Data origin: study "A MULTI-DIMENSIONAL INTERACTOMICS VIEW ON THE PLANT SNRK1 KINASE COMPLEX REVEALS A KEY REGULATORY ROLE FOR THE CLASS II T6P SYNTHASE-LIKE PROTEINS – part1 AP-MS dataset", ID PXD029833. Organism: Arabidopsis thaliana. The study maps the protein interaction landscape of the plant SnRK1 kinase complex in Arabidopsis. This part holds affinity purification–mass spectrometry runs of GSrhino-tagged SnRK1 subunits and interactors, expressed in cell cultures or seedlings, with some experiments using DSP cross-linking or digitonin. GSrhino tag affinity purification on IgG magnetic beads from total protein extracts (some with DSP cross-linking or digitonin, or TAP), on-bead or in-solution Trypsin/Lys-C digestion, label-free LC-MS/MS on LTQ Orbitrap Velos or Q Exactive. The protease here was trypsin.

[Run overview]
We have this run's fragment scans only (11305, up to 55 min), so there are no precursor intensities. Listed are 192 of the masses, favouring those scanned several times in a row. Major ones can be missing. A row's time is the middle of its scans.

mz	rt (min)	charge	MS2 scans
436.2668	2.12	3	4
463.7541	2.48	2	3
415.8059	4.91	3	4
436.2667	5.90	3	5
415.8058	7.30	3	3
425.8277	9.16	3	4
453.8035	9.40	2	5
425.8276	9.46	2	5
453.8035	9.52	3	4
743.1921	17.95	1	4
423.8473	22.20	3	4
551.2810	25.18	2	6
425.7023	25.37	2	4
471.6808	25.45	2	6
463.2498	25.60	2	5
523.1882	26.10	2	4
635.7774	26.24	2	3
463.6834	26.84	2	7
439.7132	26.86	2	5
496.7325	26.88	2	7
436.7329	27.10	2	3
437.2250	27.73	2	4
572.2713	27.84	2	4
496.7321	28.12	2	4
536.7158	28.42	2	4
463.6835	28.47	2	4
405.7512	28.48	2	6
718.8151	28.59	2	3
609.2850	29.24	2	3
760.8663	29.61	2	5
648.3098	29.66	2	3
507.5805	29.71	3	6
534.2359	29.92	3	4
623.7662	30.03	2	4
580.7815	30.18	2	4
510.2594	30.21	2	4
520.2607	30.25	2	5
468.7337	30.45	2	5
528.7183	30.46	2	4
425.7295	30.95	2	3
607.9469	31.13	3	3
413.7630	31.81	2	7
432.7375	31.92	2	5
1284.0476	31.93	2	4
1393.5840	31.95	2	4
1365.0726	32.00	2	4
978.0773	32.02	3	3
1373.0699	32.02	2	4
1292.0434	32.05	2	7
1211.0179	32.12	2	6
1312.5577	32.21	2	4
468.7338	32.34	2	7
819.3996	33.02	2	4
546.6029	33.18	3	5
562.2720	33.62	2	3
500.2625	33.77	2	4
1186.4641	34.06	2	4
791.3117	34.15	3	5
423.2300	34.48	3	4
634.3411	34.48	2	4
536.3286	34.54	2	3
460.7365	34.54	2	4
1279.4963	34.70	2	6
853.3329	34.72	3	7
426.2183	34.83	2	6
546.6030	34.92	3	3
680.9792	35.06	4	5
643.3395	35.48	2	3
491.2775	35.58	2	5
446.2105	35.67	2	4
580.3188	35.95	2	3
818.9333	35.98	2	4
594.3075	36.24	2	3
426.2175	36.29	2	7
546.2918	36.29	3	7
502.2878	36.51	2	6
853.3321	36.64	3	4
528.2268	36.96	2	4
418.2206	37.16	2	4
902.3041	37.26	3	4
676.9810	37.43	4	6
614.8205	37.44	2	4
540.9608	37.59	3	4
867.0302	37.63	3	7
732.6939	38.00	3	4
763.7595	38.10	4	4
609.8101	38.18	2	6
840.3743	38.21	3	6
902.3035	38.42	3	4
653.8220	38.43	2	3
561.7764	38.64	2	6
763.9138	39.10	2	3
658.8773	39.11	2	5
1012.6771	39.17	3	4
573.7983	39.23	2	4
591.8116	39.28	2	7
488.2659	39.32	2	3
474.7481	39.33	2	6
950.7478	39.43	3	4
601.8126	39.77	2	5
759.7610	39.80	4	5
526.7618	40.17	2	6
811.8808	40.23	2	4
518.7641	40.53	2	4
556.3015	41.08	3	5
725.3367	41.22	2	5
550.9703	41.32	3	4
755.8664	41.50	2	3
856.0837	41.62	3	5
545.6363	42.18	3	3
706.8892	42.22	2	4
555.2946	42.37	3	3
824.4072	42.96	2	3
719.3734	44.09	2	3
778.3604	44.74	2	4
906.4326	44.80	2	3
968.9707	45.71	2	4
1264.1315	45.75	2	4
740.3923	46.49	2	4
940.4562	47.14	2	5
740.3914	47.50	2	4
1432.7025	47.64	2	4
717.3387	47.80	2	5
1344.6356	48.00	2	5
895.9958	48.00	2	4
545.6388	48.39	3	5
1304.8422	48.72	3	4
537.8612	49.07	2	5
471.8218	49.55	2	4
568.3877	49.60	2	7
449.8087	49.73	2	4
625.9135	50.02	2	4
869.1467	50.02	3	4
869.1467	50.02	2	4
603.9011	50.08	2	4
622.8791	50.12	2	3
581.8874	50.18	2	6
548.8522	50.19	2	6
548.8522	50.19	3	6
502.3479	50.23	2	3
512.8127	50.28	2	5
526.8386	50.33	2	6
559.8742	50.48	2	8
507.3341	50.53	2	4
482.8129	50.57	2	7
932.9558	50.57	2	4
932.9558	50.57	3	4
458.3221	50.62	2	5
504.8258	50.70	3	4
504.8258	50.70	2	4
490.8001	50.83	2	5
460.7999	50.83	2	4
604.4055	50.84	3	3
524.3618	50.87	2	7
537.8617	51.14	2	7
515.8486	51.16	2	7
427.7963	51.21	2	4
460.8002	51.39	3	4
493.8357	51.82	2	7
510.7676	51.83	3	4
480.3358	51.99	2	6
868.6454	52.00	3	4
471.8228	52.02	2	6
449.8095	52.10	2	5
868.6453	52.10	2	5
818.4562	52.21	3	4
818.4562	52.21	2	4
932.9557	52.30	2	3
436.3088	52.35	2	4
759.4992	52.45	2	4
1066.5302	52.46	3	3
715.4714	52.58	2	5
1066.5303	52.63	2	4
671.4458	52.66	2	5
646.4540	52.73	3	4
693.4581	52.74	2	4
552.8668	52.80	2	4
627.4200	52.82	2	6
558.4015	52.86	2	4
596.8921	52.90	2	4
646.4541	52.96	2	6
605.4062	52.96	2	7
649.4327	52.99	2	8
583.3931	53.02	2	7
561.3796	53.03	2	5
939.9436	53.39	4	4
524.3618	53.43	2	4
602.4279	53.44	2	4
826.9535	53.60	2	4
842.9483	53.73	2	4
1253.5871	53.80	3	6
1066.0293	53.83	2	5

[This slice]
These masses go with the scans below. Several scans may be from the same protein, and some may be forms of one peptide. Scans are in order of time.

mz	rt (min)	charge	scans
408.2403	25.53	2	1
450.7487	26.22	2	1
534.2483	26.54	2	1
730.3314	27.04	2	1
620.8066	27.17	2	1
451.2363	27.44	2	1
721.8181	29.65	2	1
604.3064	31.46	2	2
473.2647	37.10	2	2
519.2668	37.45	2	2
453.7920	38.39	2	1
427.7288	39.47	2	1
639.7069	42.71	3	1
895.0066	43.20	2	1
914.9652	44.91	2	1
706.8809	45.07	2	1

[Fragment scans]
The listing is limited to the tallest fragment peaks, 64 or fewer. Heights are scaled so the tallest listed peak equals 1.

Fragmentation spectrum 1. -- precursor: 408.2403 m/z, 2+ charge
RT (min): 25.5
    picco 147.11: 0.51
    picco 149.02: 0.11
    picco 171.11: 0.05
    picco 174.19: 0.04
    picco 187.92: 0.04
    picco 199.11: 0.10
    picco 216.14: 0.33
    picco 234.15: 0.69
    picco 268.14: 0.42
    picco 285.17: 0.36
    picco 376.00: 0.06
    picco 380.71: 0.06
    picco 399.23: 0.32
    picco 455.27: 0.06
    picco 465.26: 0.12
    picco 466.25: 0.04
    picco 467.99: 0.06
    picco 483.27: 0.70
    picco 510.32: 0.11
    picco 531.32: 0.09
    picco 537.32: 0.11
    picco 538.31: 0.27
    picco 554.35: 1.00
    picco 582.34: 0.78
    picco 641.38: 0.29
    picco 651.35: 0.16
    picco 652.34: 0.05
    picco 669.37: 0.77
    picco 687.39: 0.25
Assigned peaks:
m/z 147.11: y1
m/z 234.15: y2
m/z 531.32: y5
m/z 285.17: b2
m/z 483.27: b4
m/z 582.34: b5
m/z 669.37: b6
m/z 216.14: y2-H2O
m/z 268.14: b2-NH3
m/z 465.26: b4-H2O
m/z 466.25: b4-NH3
m/z 651.35: b6-H2O
m/z 652.34: b6-NH3
m/z 455.27: a4
m/z 554.35: a5
m/z 641.38: a6
m/z 399.23: parent-H2O++
m/z 171.11: PT-CO internal
m/z 199.11: PT internal
Interpretation: QRPTVSK
ID confidence: 0.95

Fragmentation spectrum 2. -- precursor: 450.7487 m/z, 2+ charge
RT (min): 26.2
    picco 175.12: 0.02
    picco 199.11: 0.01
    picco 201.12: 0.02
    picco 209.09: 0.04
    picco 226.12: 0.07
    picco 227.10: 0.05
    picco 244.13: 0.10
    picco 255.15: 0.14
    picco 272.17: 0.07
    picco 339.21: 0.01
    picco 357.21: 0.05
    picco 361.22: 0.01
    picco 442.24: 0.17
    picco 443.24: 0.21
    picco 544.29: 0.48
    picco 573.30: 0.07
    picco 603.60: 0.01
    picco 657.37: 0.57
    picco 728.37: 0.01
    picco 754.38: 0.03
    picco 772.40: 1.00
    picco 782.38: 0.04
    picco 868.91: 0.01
Assigned peaks:
m/z 175.12: y1
m/z 272.17: y2
m/z 443.24: y4
m/z 544.29: y5
m/z 657.37: y6
m/z 772.40: y7
m/z 244.13: b2
m/z 357.21: b3
m/z 255.15: y2-NH3
m/z 754.38: y7-H2O
m/z 226.12: b2-H2O
m/z 227.10: b2-NH3
m/z 339.21: b3-H2O
m/z 442.24: parent-NH3++
Interpretation: KDITGNPR
ID confidence: 0.99

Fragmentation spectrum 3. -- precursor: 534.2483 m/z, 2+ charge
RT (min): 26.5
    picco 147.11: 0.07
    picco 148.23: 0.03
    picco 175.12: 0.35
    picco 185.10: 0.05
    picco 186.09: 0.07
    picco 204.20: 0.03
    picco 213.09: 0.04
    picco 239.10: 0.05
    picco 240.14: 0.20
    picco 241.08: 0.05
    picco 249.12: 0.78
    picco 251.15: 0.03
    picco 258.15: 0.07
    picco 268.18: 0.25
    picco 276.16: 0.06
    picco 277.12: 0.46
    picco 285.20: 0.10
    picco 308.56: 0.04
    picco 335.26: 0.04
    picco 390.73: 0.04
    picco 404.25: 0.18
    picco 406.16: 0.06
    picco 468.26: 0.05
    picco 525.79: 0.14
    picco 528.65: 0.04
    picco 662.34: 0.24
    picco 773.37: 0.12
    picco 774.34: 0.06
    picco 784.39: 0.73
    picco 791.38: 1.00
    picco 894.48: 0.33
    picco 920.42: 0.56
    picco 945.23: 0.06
Assigned peaks:
m/z 147.11: y1
m/z 276.16: y2
m/z 404.25: y3
m/z 662.34: y5
m/z 791.38: y6
m/z 920.42: y7
m/z 277.12: b2
m/z 406.16: b3
m/z 258.15: y2-H2O
m/z 773.37: y6-H2O
m/z 249.12: a2
Interpretation: FEEEEKEK
ID confidence: 0.99

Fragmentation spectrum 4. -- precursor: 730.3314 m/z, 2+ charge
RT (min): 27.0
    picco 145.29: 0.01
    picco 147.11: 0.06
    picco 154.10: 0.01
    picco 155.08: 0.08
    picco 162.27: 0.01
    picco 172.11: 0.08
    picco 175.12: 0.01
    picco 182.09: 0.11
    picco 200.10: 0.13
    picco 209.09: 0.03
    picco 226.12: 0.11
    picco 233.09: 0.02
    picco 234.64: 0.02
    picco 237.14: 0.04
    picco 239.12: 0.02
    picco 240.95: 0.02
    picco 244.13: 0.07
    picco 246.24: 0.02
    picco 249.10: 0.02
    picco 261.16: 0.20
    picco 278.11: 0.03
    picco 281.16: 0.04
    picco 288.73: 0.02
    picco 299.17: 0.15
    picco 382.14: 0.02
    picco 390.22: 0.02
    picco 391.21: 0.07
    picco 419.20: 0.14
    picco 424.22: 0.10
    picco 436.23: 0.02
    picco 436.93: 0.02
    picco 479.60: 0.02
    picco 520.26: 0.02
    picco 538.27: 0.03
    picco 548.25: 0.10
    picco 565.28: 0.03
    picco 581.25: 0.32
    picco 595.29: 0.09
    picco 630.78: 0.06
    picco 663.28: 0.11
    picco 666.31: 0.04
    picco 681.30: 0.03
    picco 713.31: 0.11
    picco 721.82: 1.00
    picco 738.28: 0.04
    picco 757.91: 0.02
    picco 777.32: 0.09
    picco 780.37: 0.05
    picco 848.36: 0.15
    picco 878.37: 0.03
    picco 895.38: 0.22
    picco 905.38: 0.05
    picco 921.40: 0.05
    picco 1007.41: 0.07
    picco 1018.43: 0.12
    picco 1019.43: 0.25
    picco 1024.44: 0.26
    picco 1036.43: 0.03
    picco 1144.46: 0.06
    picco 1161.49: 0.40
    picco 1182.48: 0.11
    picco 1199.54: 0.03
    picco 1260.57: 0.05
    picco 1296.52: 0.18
Assigned peaks:
m/z 147.11: y1
m/z 261.16: y2
m/z 424.22: y3
m/z 538.27: y4
m/z 595.29: y5
m/z 666.31: y6
m/z 780.37: y7
m/z 895.38: y8
m/z 1024.44: y9
m/z 1161.49: y10
m/z 581.25: y10++
m/z 1260.57: y11
m/z 630.78: y11++
m/z 200.10: b2
m/z 299.17: b3
m/z 436.23: b4
m/z 565.28: b5
m/z 244.13: y2-NH3
m/z 878.37: y8-NH3
m/z 1007.41: y9-NH3
m/z 1144.46: y10-NH3
m/z 182.09: b2-H2O
m/z 281.16: b3-H2O
m/z 419.20: b4-NH3
m/z 548.25: b5-NH3
m/z 663.28: b6-NH3
m/z 777.32: b7-NH3
m/z 848.36: b8-NH3
m/z 905.38: b9-NH3
m/z 1018.43: b10-H2O
m/z 1019.43: b10-NH3
m/z 1182.48: b11-NH3
m/z 1296.52: b12-NH3
m/z 172.11: a2
m/z 721.82: parent-NH3++
m/z 237.14: VH internal
m/z 278.11: NY internal
m/z 382.14: HED internal
Interpretation: QAVHEDNAGNYNK
ID confidence: 0.99

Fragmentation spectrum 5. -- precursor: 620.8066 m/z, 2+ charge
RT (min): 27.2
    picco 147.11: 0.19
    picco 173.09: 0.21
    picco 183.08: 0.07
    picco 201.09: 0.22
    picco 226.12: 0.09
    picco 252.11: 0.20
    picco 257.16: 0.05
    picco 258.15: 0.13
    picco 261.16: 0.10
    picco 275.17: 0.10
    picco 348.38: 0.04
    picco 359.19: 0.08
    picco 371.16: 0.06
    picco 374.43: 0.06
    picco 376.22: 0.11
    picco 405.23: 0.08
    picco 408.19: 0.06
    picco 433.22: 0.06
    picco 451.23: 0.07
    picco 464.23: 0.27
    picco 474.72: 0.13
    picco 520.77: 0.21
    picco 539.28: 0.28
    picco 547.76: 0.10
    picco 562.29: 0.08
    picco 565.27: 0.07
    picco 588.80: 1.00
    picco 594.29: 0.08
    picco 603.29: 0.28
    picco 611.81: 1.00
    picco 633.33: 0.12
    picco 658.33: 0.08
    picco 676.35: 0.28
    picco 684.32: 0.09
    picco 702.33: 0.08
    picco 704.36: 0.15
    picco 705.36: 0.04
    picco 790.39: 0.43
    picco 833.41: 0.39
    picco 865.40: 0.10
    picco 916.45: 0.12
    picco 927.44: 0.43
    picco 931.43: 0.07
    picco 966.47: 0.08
Assigned peaks:
m/z 147.11: y1
m/z 275.17: y2
m/z 376.22: y3
m/z 539.28: y4
m/z 676.35: y5
m/z 790.39: y6
m/z 927.44: y7
m/z 464.23: y7++
m/z 520.77: y8++
m/z 201.09: b2
m/z 451.23: b4
m/z 565.27: b5
m/z 702.33: b6
m/z 865.40: b7
m/z 547.76: b9++
m/z 257.16: y2-H2O
m/z 258.15: y2-NH3
m/z 359.19: y3-NH3
m/z 658.33: y5-H2O
m/z 183.08: b2-H2O
m/z 433.22: b4-H2O
m/z 684.32: b6-H2O
m/z 474.72: b8-H2O++
m/z 173.09: a2
m/z 611.81: parent-H2O++
m/z 252.11: HN internal
Interpretation: EALHNHYTQK
ID confidence: 0.99

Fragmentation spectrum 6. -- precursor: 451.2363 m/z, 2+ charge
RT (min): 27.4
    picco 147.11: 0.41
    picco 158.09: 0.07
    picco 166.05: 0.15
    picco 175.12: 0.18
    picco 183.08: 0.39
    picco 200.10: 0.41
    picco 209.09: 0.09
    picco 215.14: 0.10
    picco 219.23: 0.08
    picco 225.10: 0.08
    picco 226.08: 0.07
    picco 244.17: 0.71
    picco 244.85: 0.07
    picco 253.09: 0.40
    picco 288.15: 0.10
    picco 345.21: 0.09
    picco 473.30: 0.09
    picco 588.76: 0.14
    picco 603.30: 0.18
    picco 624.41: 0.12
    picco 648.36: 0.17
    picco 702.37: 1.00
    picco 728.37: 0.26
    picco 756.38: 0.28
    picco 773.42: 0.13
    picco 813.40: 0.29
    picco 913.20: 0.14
Assigned peaks:
m/z 147.11: y1
m/z 244.17: y2
m/z 345.21: y3
m/z 603.30: y5
m/z 702.37: y6
m/z 200.10: b2
m/z 813.40: y7-NH3
m/z 183.08: b2-NH3
Interpretation: AQVEETPK
ID confidence: 0.98

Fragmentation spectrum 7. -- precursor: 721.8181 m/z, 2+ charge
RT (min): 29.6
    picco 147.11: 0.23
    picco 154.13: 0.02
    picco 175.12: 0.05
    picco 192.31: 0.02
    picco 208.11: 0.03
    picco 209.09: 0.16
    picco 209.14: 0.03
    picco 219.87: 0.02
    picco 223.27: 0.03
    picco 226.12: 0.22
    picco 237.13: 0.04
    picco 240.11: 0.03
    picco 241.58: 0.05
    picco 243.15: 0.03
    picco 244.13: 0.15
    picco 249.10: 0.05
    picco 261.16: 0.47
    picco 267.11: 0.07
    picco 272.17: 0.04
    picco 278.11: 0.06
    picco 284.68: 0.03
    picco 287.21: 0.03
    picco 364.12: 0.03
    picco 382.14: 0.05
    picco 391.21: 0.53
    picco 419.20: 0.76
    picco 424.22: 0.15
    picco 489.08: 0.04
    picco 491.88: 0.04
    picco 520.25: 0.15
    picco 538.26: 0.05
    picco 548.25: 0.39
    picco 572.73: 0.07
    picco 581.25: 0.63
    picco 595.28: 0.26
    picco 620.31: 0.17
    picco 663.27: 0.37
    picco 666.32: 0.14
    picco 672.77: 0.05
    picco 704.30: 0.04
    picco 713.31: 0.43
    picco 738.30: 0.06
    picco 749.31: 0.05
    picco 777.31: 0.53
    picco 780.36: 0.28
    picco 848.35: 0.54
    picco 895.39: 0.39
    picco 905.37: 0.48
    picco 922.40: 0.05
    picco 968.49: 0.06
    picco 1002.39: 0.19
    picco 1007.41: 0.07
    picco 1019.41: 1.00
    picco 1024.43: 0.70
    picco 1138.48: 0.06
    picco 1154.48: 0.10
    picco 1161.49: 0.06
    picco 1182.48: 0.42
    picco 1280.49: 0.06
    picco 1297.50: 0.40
Against scan 4, the neutral mass is about 17.03 Da lighter. Shared peaks include that scan's y4, y5, y6, y7, y8, y9, y10 and y10++. Shifted by that mass: scan 4's b4 to 419.20, b5 to 548.25.
Assigned peaks:
m/z 147.11: y1
m/z 261.16: y2
m/z 424.22: y3
m/z 538.26: y4
m/z 595.28: y5
m/z 666.32: y6
m/z 780.36: y7
m/z 895.39: y8
m/z 1024.43: y9
m/z 1161.49: y10
m/z 581.25: y10++
m/z 419.20: b4
m/z 548.25: b5
m/z 663.27: b6
m/z 777.31: b7
m/z 848.35: b8
m/z 905.37: b9
m/z 1019.41: b10
m/z 1182.48: b11
m/z 243.15: y2-H2O
m/z 244.13: y2-NH3
m/z 520.25: y4-H2O
m/z 1007.41: y9-NH3
m/z 572.73: y10-NH3++
m/z 1002.39: b10-NH3
m/z 391.21: a4
m/z 1154.48: a11
m/z 713.31: parent-NH3++
m/z 209.14: VH-CO internal
m/z 237.13: VH internal
m/z 249.10: HE-H2O internal
m/z 267.11: HE internal
m/z 278.11: NY internal
Interpretation: [Gln->pyro-Glu]-QAVHEDNAGNYNK
ID confidence: 0.99

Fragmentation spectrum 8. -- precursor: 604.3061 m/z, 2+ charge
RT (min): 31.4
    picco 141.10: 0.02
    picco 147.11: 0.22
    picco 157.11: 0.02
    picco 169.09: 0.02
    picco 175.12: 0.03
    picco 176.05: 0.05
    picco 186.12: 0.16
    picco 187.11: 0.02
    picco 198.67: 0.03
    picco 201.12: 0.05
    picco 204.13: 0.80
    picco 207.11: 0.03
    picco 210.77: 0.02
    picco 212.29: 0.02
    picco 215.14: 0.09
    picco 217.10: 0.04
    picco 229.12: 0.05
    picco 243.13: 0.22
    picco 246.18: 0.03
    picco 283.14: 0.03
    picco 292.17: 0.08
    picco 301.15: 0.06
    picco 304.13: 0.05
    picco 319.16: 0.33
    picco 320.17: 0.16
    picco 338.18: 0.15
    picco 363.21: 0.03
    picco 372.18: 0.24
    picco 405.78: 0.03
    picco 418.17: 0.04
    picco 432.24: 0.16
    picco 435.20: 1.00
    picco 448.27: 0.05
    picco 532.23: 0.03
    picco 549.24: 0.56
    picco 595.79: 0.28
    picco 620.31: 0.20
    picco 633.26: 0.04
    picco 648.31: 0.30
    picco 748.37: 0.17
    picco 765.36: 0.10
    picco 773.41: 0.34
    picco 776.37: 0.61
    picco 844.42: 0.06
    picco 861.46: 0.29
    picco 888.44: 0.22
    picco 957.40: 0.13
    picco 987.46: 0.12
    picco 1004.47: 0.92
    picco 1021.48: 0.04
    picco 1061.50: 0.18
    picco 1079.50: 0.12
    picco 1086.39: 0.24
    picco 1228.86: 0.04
Assigned peaks:
m/z 147.11: y1
m/z 204.13: y2
m/z 319.16: y3
m/z 432.24: y4
m/z 773.41: y7
m/z 888.44: y8
m/z 320.17: b2
m/z 435.20: b3
m/z 549.24: b4
m/z 648.31: b5
m/z 776.37: b6
m/z 1004.47: b8
m/z 1061.50: b9
m/z 186.12: y2-H2O
m/z 187.11: y2-NH3
m/z 301.15: y3-H2O
m/z 418.17: b3-NH3
m/z 987.46: b8-NH3
m/z 292.17: a2
m/z 620.31: a5
m/z 748.37: a6
m/z 595.79: parent-NH3++
m/z 201.12: LD-CO internal
m/z 229.12: LD internal
Interpretation: RYN[Deamidated]NVQLDGK
ID confidence: 0.99

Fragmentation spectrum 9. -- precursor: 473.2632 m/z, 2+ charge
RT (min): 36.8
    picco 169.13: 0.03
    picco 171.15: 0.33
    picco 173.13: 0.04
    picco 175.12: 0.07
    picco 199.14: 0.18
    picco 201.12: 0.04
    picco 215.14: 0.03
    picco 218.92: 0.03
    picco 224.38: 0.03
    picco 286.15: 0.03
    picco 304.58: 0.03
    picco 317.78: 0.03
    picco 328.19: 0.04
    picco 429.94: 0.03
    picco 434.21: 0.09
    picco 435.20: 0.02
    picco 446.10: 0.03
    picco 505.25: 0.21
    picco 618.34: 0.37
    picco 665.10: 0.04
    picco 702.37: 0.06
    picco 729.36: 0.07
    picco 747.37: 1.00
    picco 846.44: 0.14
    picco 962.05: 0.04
Assigned peaks:
m/z 175.12: y1
m/z 434.21: y3
m/z 505.25: y4
m/z 618.34: y5
m/z 747.37: y6
m/z 846.44: y7
m/z 199.14: b2
m/z 328.19: b3
m/z 286.15: y2-NH3
m/z 729.36: y6-H2O
m/z 171.15: a2
Interpretation: VVELAMQR
ID confidence: 0.99

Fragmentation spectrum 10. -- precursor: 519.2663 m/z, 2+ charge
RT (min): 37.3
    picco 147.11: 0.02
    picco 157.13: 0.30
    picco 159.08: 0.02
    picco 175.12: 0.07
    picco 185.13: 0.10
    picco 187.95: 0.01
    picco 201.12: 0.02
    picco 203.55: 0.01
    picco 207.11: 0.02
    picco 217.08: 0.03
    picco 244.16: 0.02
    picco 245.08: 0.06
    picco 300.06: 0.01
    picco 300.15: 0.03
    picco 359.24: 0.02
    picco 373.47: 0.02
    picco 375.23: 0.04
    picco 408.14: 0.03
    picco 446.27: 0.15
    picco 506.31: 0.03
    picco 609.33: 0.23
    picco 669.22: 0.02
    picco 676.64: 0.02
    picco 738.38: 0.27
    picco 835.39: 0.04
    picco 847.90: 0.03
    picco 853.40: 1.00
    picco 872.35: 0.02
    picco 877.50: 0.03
Assigned peaks:
m/z 175.12: y1
m/z 375.23: y3
m/z 446.27: y4
m/z 609.33: y5
m/z 738.38: y6
m/z 853.40: y7
m/z 185.13: b2
m/z 300.15: b3
m/z 835.39: y7-H2O
m/z 157.13: a2
m/z 159.08: AS internal
m/z 201.12: SL internal
m/z 217.08: DE-CO internal
m/z 245.08: DE internal
m/z 408.14: DEY internal
Interpretation: AIDEYASLR
ID confidence: 0.99

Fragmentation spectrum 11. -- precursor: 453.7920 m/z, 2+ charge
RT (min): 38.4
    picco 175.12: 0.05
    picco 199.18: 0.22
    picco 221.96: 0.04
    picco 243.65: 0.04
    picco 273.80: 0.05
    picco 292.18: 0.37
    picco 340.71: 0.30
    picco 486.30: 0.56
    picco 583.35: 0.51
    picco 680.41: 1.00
Assigned peaks:
m/z 175.12: y1
m/z 486.30: y4
m/z 243.65: y4++
m/z 583.35: y5
m/z 292.18: y5++
m/z 680.41: y6
m/z 340.71: y6++
m/z 199.18: a2
Interpretation: IIPPPITR
ID confidence: 0.99

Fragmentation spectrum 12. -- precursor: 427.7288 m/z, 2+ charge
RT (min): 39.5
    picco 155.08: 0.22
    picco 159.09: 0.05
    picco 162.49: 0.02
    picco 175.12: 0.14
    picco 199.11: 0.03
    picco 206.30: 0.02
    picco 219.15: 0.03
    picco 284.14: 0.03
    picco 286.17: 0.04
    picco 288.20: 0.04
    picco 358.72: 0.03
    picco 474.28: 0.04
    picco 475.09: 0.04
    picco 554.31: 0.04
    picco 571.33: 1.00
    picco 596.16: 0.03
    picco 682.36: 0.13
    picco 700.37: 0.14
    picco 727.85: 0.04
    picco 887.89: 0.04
Assigned peaks:
m/z 175.12: y1
m/z 288.20: y2
m/z 474.28: y3
m/z 571.33: y4
m/z 286.17: y4++
m/z 700.37: y5
m/z 155.08: b2
m/z 554.31: y4-NH3
m/z 682.36: y5-H2O
m/z 159.09: immonium W
Interpretation: GPEPWLR
ID confidence: 0.99

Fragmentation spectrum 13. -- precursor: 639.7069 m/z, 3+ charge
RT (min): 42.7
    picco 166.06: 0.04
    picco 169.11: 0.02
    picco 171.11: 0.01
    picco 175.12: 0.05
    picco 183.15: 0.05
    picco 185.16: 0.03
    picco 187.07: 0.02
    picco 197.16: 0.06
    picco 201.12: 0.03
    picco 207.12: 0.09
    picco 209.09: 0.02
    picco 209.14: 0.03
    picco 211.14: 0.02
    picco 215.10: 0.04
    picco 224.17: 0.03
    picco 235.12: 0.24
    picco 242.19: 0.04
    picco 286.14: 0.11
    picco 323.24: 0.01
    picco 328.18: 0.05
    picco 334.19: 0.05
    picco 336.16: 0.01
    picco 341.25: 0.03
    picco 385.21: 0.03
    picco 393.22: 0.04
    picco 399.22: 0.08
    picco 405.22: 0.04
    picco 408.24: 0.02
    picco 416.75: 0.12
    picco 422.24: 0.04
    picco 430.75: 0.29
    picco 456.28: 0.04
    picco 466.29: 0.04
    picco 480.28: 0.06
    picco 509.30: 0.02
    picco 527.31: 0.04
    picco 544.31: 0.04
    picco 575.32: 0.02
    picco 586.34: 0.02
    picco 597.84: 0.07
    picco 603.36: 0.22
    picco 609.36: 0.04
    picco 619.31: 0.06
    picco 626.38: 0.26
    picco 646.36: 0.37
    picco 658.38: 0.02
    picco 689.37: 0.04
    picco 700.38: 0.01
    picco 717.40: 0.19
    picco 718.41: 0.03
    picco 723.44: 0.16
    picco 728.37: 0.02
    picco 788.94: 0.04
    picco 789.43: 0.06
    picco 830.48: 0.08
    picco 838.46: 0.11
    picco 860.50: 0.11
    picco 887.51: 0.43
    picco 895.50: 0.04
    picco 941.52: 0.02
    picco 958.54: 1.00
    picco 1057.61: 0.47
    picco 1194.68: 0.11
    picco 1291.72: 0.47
Assigned peaks:
m/z 175.12: y1
m/z 393.22: y3
m/z 603.36: y5
m/z 717.40: y6
m/z 830.48: y7
m/z 887.51: y8
m/z 958.54: y9
m/z 1057.61: y10
m/z 1194.68: y11
m/z 597.84: y11++
m/z 1291.72: y12
m/z 646.36: y12++
m/z 788.94: y15++
m/z 838.46: y16++
m/z 242.19: b2
m/z 341.25: b3
m/z 456.28: b4
m/z 527.31: b5
m/z 626.38: b6
m/z 723.44: b7
m/z 860.50: b8
m/z 430.75: b8++
m/z 480.28: b9++
m/z 544.31: b11++
m/z 941.52: y9-NH3
m/z 224.17: b2-H2O
m/z 323.24: b3-H2O
m/z 509.30: b5-H2O
m/z 609.36: b6-NH3
m/z 422.24: b8-NH3++
m/z 171.11: AV internal
m/z 183.15: PL-CO internal
m/z 187.07: DA internal
m/z 207.12: PH-CO internal
m/z 211.14: PL internal
m/z 215.10: VD internal
m/z 235.12: PH internal
m/z 286.14: VDA internal
m/z 328.18: LVD internal
m/z 334.19: VPH internal
m/z 385.21: VDAV internal
m/z 399.22: LVDA internal
m/z 405.22: AVPH internal
m/z 575.32: PHVAGL internal
Interpretation: KLVDAVPHVAGLNPLAFR
ID confidence: 0.99

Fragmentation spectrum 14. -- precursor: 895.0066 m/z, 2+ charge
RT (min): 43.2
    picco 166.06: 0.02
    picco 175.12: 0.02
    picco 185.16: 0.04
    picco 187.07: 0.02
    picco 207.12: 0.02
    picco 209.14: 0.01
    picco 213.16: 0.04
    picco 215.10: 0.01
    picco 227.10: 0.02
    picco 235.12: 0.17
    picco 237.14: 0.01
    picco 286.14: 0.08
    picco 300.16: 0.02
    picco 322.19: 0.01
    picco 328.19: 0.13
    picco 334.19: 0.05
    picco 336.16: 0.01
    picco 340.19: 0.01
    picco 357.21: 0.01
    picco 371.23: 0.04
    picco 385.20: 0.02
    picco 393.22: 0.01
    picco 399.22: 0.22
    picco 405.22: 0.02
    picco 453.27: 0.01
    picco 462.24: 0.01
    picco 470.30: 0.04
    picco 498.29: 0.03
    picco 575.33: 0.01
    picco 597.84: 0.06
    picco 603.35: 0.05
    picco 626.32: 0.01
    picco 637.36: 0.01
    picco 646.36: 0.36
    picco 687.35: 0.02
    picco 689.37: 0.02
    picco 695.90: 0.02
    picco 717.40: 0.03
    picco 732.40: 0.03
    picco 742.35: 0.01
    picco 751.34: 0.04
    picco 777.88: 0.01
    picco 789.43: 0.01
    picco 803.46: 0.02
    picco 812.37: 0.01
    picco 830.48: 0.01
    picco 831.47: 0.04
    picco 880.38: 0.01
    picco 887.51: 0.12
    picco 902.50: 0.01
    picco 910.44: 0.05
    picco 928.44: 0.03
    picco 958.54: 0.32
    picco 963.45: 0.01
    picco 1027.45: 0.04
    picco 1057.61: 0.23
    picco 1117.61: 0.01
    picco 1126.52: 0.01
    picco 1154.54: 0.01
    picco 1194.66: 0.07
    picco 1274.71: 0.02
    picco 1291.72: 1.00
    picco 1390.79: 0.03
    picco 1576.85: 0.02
Relative to scan 13, this peptide measures about 128.10 Da lighter. Recurring here: scan 13's y7, y8, y9, y10, y11, y11++, y12 and y12++. Moved by the same mass: that scan's b3 to 213.16 (b2 here), b4 to 328.19 (b3 here), b5 to 399.22 (b4 here), b6 to 498.29 (b5 here), b8 to 732.40 (b7 here).
Assigned peaks:
m/z 175.12: y1
m/z 322.19: y2
m/z 393.22: y3
m/z 603.35: y5
m/z 717.40: y6
m/z 830.48: y7
m/z 887.51: y8
m/z 958.54: y9
m/z 1057.61: y10
m/z 1194.66: y11
m/z 597.84: y11++
m/z 1291.72: y12
m/z 646.36: y12++
m/z 1390.79: y13
m/z 695.90: y13++
m/z 1576.85: y15
m/z 213.16: b2
m/z 328.19: b3
m/z 399.22: b4
m/z 498.29: b5
m/z 732.40: b7
m/z 831.47: b8
m/z 902.50: b9
m/z 1274.71: y12-NH3
m/z 185.16: a2
m/z 371.23: a4
m/z 470.30: a5
m/z 187.07: DA internal
m/z 207.12: PH-CO internal
m/z 209.14: HV-CO internal
m/z 215.10: VD internal
m/z 235.12: PH internal
m/z 237.14: HV internal
m/z 286.14: VDA internal
m/z 334.19: VPH internal
m/z 385.20: VDAV internal
m/z 405.22: AVPH internal
m/z 462.24: PHVAG internal
m/z 575.33: PHVAGL internal
Interpretation: LVDAVPHVAGLNPLAFR
ID confidence: 0.99

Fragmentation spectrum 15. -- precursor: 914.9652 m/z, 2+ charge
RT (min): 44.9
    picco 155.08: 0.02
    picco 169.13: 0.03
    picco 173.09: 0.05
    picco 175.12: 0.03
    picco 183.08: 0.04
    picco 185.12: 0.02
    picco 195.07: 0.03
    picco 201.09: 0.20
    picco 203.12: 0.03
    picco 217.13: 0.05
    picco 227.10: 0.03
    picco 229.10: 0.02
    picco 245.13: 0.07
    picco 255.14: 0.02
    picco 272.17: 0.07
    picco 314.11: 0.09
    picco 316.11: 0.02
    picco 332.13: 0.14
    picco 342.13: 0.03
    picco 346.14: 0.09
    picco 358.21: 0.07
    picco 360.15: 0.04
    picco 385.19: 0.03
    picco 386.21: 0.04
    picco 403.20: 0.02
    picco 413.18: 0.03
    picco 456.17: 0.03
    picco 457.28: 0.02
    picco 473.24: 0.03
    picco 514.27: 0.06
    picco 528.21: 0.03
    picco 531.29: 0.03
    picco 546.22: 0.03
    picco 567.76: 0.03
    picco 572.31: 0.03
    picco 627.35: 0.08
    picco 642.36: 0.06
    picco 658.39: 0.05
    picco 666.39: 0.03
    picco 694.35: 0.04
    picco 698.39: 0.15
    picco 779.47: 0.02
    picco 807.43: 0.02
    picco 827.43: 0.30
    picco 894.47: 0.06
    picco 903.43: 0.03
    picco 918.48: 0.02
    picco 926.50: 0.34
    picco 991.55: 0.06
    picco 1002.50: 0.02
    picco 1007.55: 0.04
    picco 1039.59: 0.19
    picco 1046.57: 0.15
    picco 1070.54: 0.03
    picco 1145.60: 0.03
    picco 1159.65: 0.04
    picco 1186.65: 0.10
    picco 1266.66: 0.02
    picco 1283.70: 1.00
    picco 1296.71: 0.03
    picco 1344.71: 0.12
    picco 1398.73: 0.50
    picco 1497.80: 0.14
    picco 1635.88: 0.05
Assigned peaks:
m/z 175.12: y1
m/z 272.17: y2
m/z 386.21: y3
m/z 514.27: y4
m/z 627.35: y5
m/z 698.39: y6
m/z 827.43: y7
m/z 926.50: y8
m/z 1039.59: y9
m/z 1186.65: y10
m/z 1283.70: y11
m/z 642.36: y11++
m/z 1398.73: y12
m/z 1497.80: y13
m/z 201.09: b2
m/z 332.13: b3
m/z 546.22: b5
m/z 903.43: b8
m/z 255.14: y2-NH3
m/z 183.08: b2-H2O
m/z 314.11: b3-H2O
m/z 413.18: b4-H2O
m/z 528.21: b5-H2O
m/z 173.09: a2
m/z 217.13: PF-CO internal
m/z 245.13: PF internal
m/z 346.14: MVD internal
m/z 358.21: PFL internal
m/z 360.15: DPF internal
m/z 457.28: PFLV internal
m/z 473.24: DPFL internal
Interpretation: EAMVDPFLVEALQNPR
ID confidence: 0.99

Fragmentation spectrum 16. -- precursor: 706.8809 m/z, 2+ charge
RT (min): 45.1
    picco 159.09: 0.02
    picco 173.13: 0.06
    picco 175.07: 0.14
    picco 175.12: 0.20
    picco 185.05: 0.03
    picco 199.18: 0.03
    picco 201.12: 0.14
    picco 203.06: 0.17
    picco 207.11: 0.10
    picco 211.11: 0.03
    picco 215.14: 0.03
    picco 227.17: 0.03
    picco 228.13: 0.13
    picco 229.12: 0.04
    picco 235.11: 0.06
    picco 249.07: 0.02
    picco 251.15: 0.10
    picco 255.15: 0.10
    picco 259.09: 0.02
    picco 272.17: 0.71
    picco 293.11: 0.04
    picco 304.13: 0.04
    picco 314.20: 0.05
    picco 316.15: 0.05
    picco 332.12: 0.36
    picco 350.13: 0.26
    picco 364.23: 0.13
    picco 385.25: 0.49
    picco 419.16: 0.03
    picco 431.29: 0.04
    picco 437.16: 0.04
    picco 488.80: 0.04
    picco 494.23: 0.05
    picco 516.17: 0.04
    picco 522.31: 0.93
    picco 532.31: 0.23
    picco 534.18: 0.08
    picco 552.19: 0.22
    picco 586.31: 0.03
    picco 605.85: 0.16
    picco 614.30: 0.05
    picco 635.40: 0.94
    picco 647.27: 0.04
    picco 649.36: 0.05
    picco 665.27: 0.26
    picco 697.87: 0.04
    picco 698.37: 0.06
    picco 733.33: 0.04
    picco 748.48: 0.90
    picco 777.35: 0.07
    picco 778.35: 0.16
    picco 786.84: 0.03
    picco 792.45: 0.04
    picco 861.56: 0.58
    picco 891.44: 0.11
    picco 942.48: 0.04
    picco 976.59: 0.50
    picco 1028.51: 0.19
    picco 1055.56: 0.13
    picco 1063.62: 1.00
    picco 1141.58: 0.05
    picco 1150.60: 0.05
Assigned peaks:
m/z 175.12: y1
m/z 272.17: y2
m/z 385.25: y3
m/z 522.31: y4
m/z 635.40: y5
m/z 748.48: y6
m/z 861.56: y7
m/z 431.29: y7++
m/z 976.59: y8
m/z 488.80: y8++
m/z 1063.62: y9
m/z 532.31: y9++
m/z 605.85: y10++
m/z 649.36: y11++
m/z 203.06: b2
m/z 350.13: b3
m/z 437.16: b4
m/z 552.19: b5
m/z 665.27: b6
m/z 778.35: b7
m/z 891.44: b8
m/z 1028.51: b9
m/z 1141.58: b10
m/z 255.15: y2-NH3
m/z 185.05: b2-H2O
m/z 332.12: b3-H2O
m/z 419.16: b4-H2O
m/z 534.18: b5-H2O
m/z 647.27: b6-H2O
m/z 175.07: a2
m/z 697.87: parent-H2O++
m/z 698.37: parent-NH3++
m/z 199.18: LL-CO internal
m/z 201.12: DL-CO internal
m/z 207.11: SF-CO internal
m/z 227.17: LL internal
m/z 229.12: DL internal
m/z 235.11: SF internal
m/z 251.15: LH internal
m/z 316.15: SDL internal
m/z 364.23: LLH internal
Interpretation: DSFSDLLLHLPR
ID confidence: 0.99

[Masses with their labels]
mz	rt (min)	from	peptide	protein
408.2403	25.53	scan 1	QRPTVSK	SKD1
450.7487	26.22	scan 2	KDITGNPR	HSP70-1 (or a close relative)
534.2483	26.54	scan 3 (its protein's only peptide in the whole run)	FEEEEKEK	XCT (rests on one peptide)
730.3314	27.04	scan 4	QAVHEDNAGNYNK	SKD1
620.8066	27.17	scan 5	EALHNHYTQK	-
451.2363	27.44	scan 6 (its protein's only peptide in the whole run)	AQVEETPK	hypothetical protein (A0A7G2F699) (rests on one peptide)
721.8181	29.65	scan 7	[Gln->pyro-Glu]-QAVHEDNAGNYNK	SKD1
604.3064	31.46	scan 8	RYN[Deamidated]NVQLDGK	ALY2
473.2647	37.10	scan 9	VVELAMQR	CPSF160
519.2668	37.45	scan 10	AIDEYASLR	RPN2A
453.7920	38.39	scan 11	IIPPPITR	SKD1
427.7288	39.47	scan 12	GPEPWLR	CPSF160
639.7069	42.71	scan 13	KLVDAVPHVAGLNPLAFR	CPSF160
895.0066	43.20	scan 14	LVDAVPHVAGLNPLAFR	CPSF160
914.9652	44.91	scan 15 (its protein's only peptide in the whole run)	EAMVDPFLVEALQNPR	Gb|AAF19572.1 (Q9FF64) (rests on one peptide)
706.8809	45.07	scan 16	DSFSDLLLHLPR	TRF2/HOY1 PH-like domain-containing protein (A0A178V6Z0)

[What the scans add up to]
- Scans 1, 4, 7 and 11: 3 peptides of Protein SUPPRESSOR OF K(+) TRANSPORT GROWTH DEFECT 1 (SKD1, Q9ZNT0). These scans cover residues 15-27, 395-402 and 412-418 of its 435 residues.
- Scans 9, 12, 13 and 14: 4 peptides of Cleavage and polyadenylation specificity factor subunit 1 (CPSF160, Q9FGR0). These scans cover residues 745-751, 845-852 and 1364-1381 of its 1442 residues.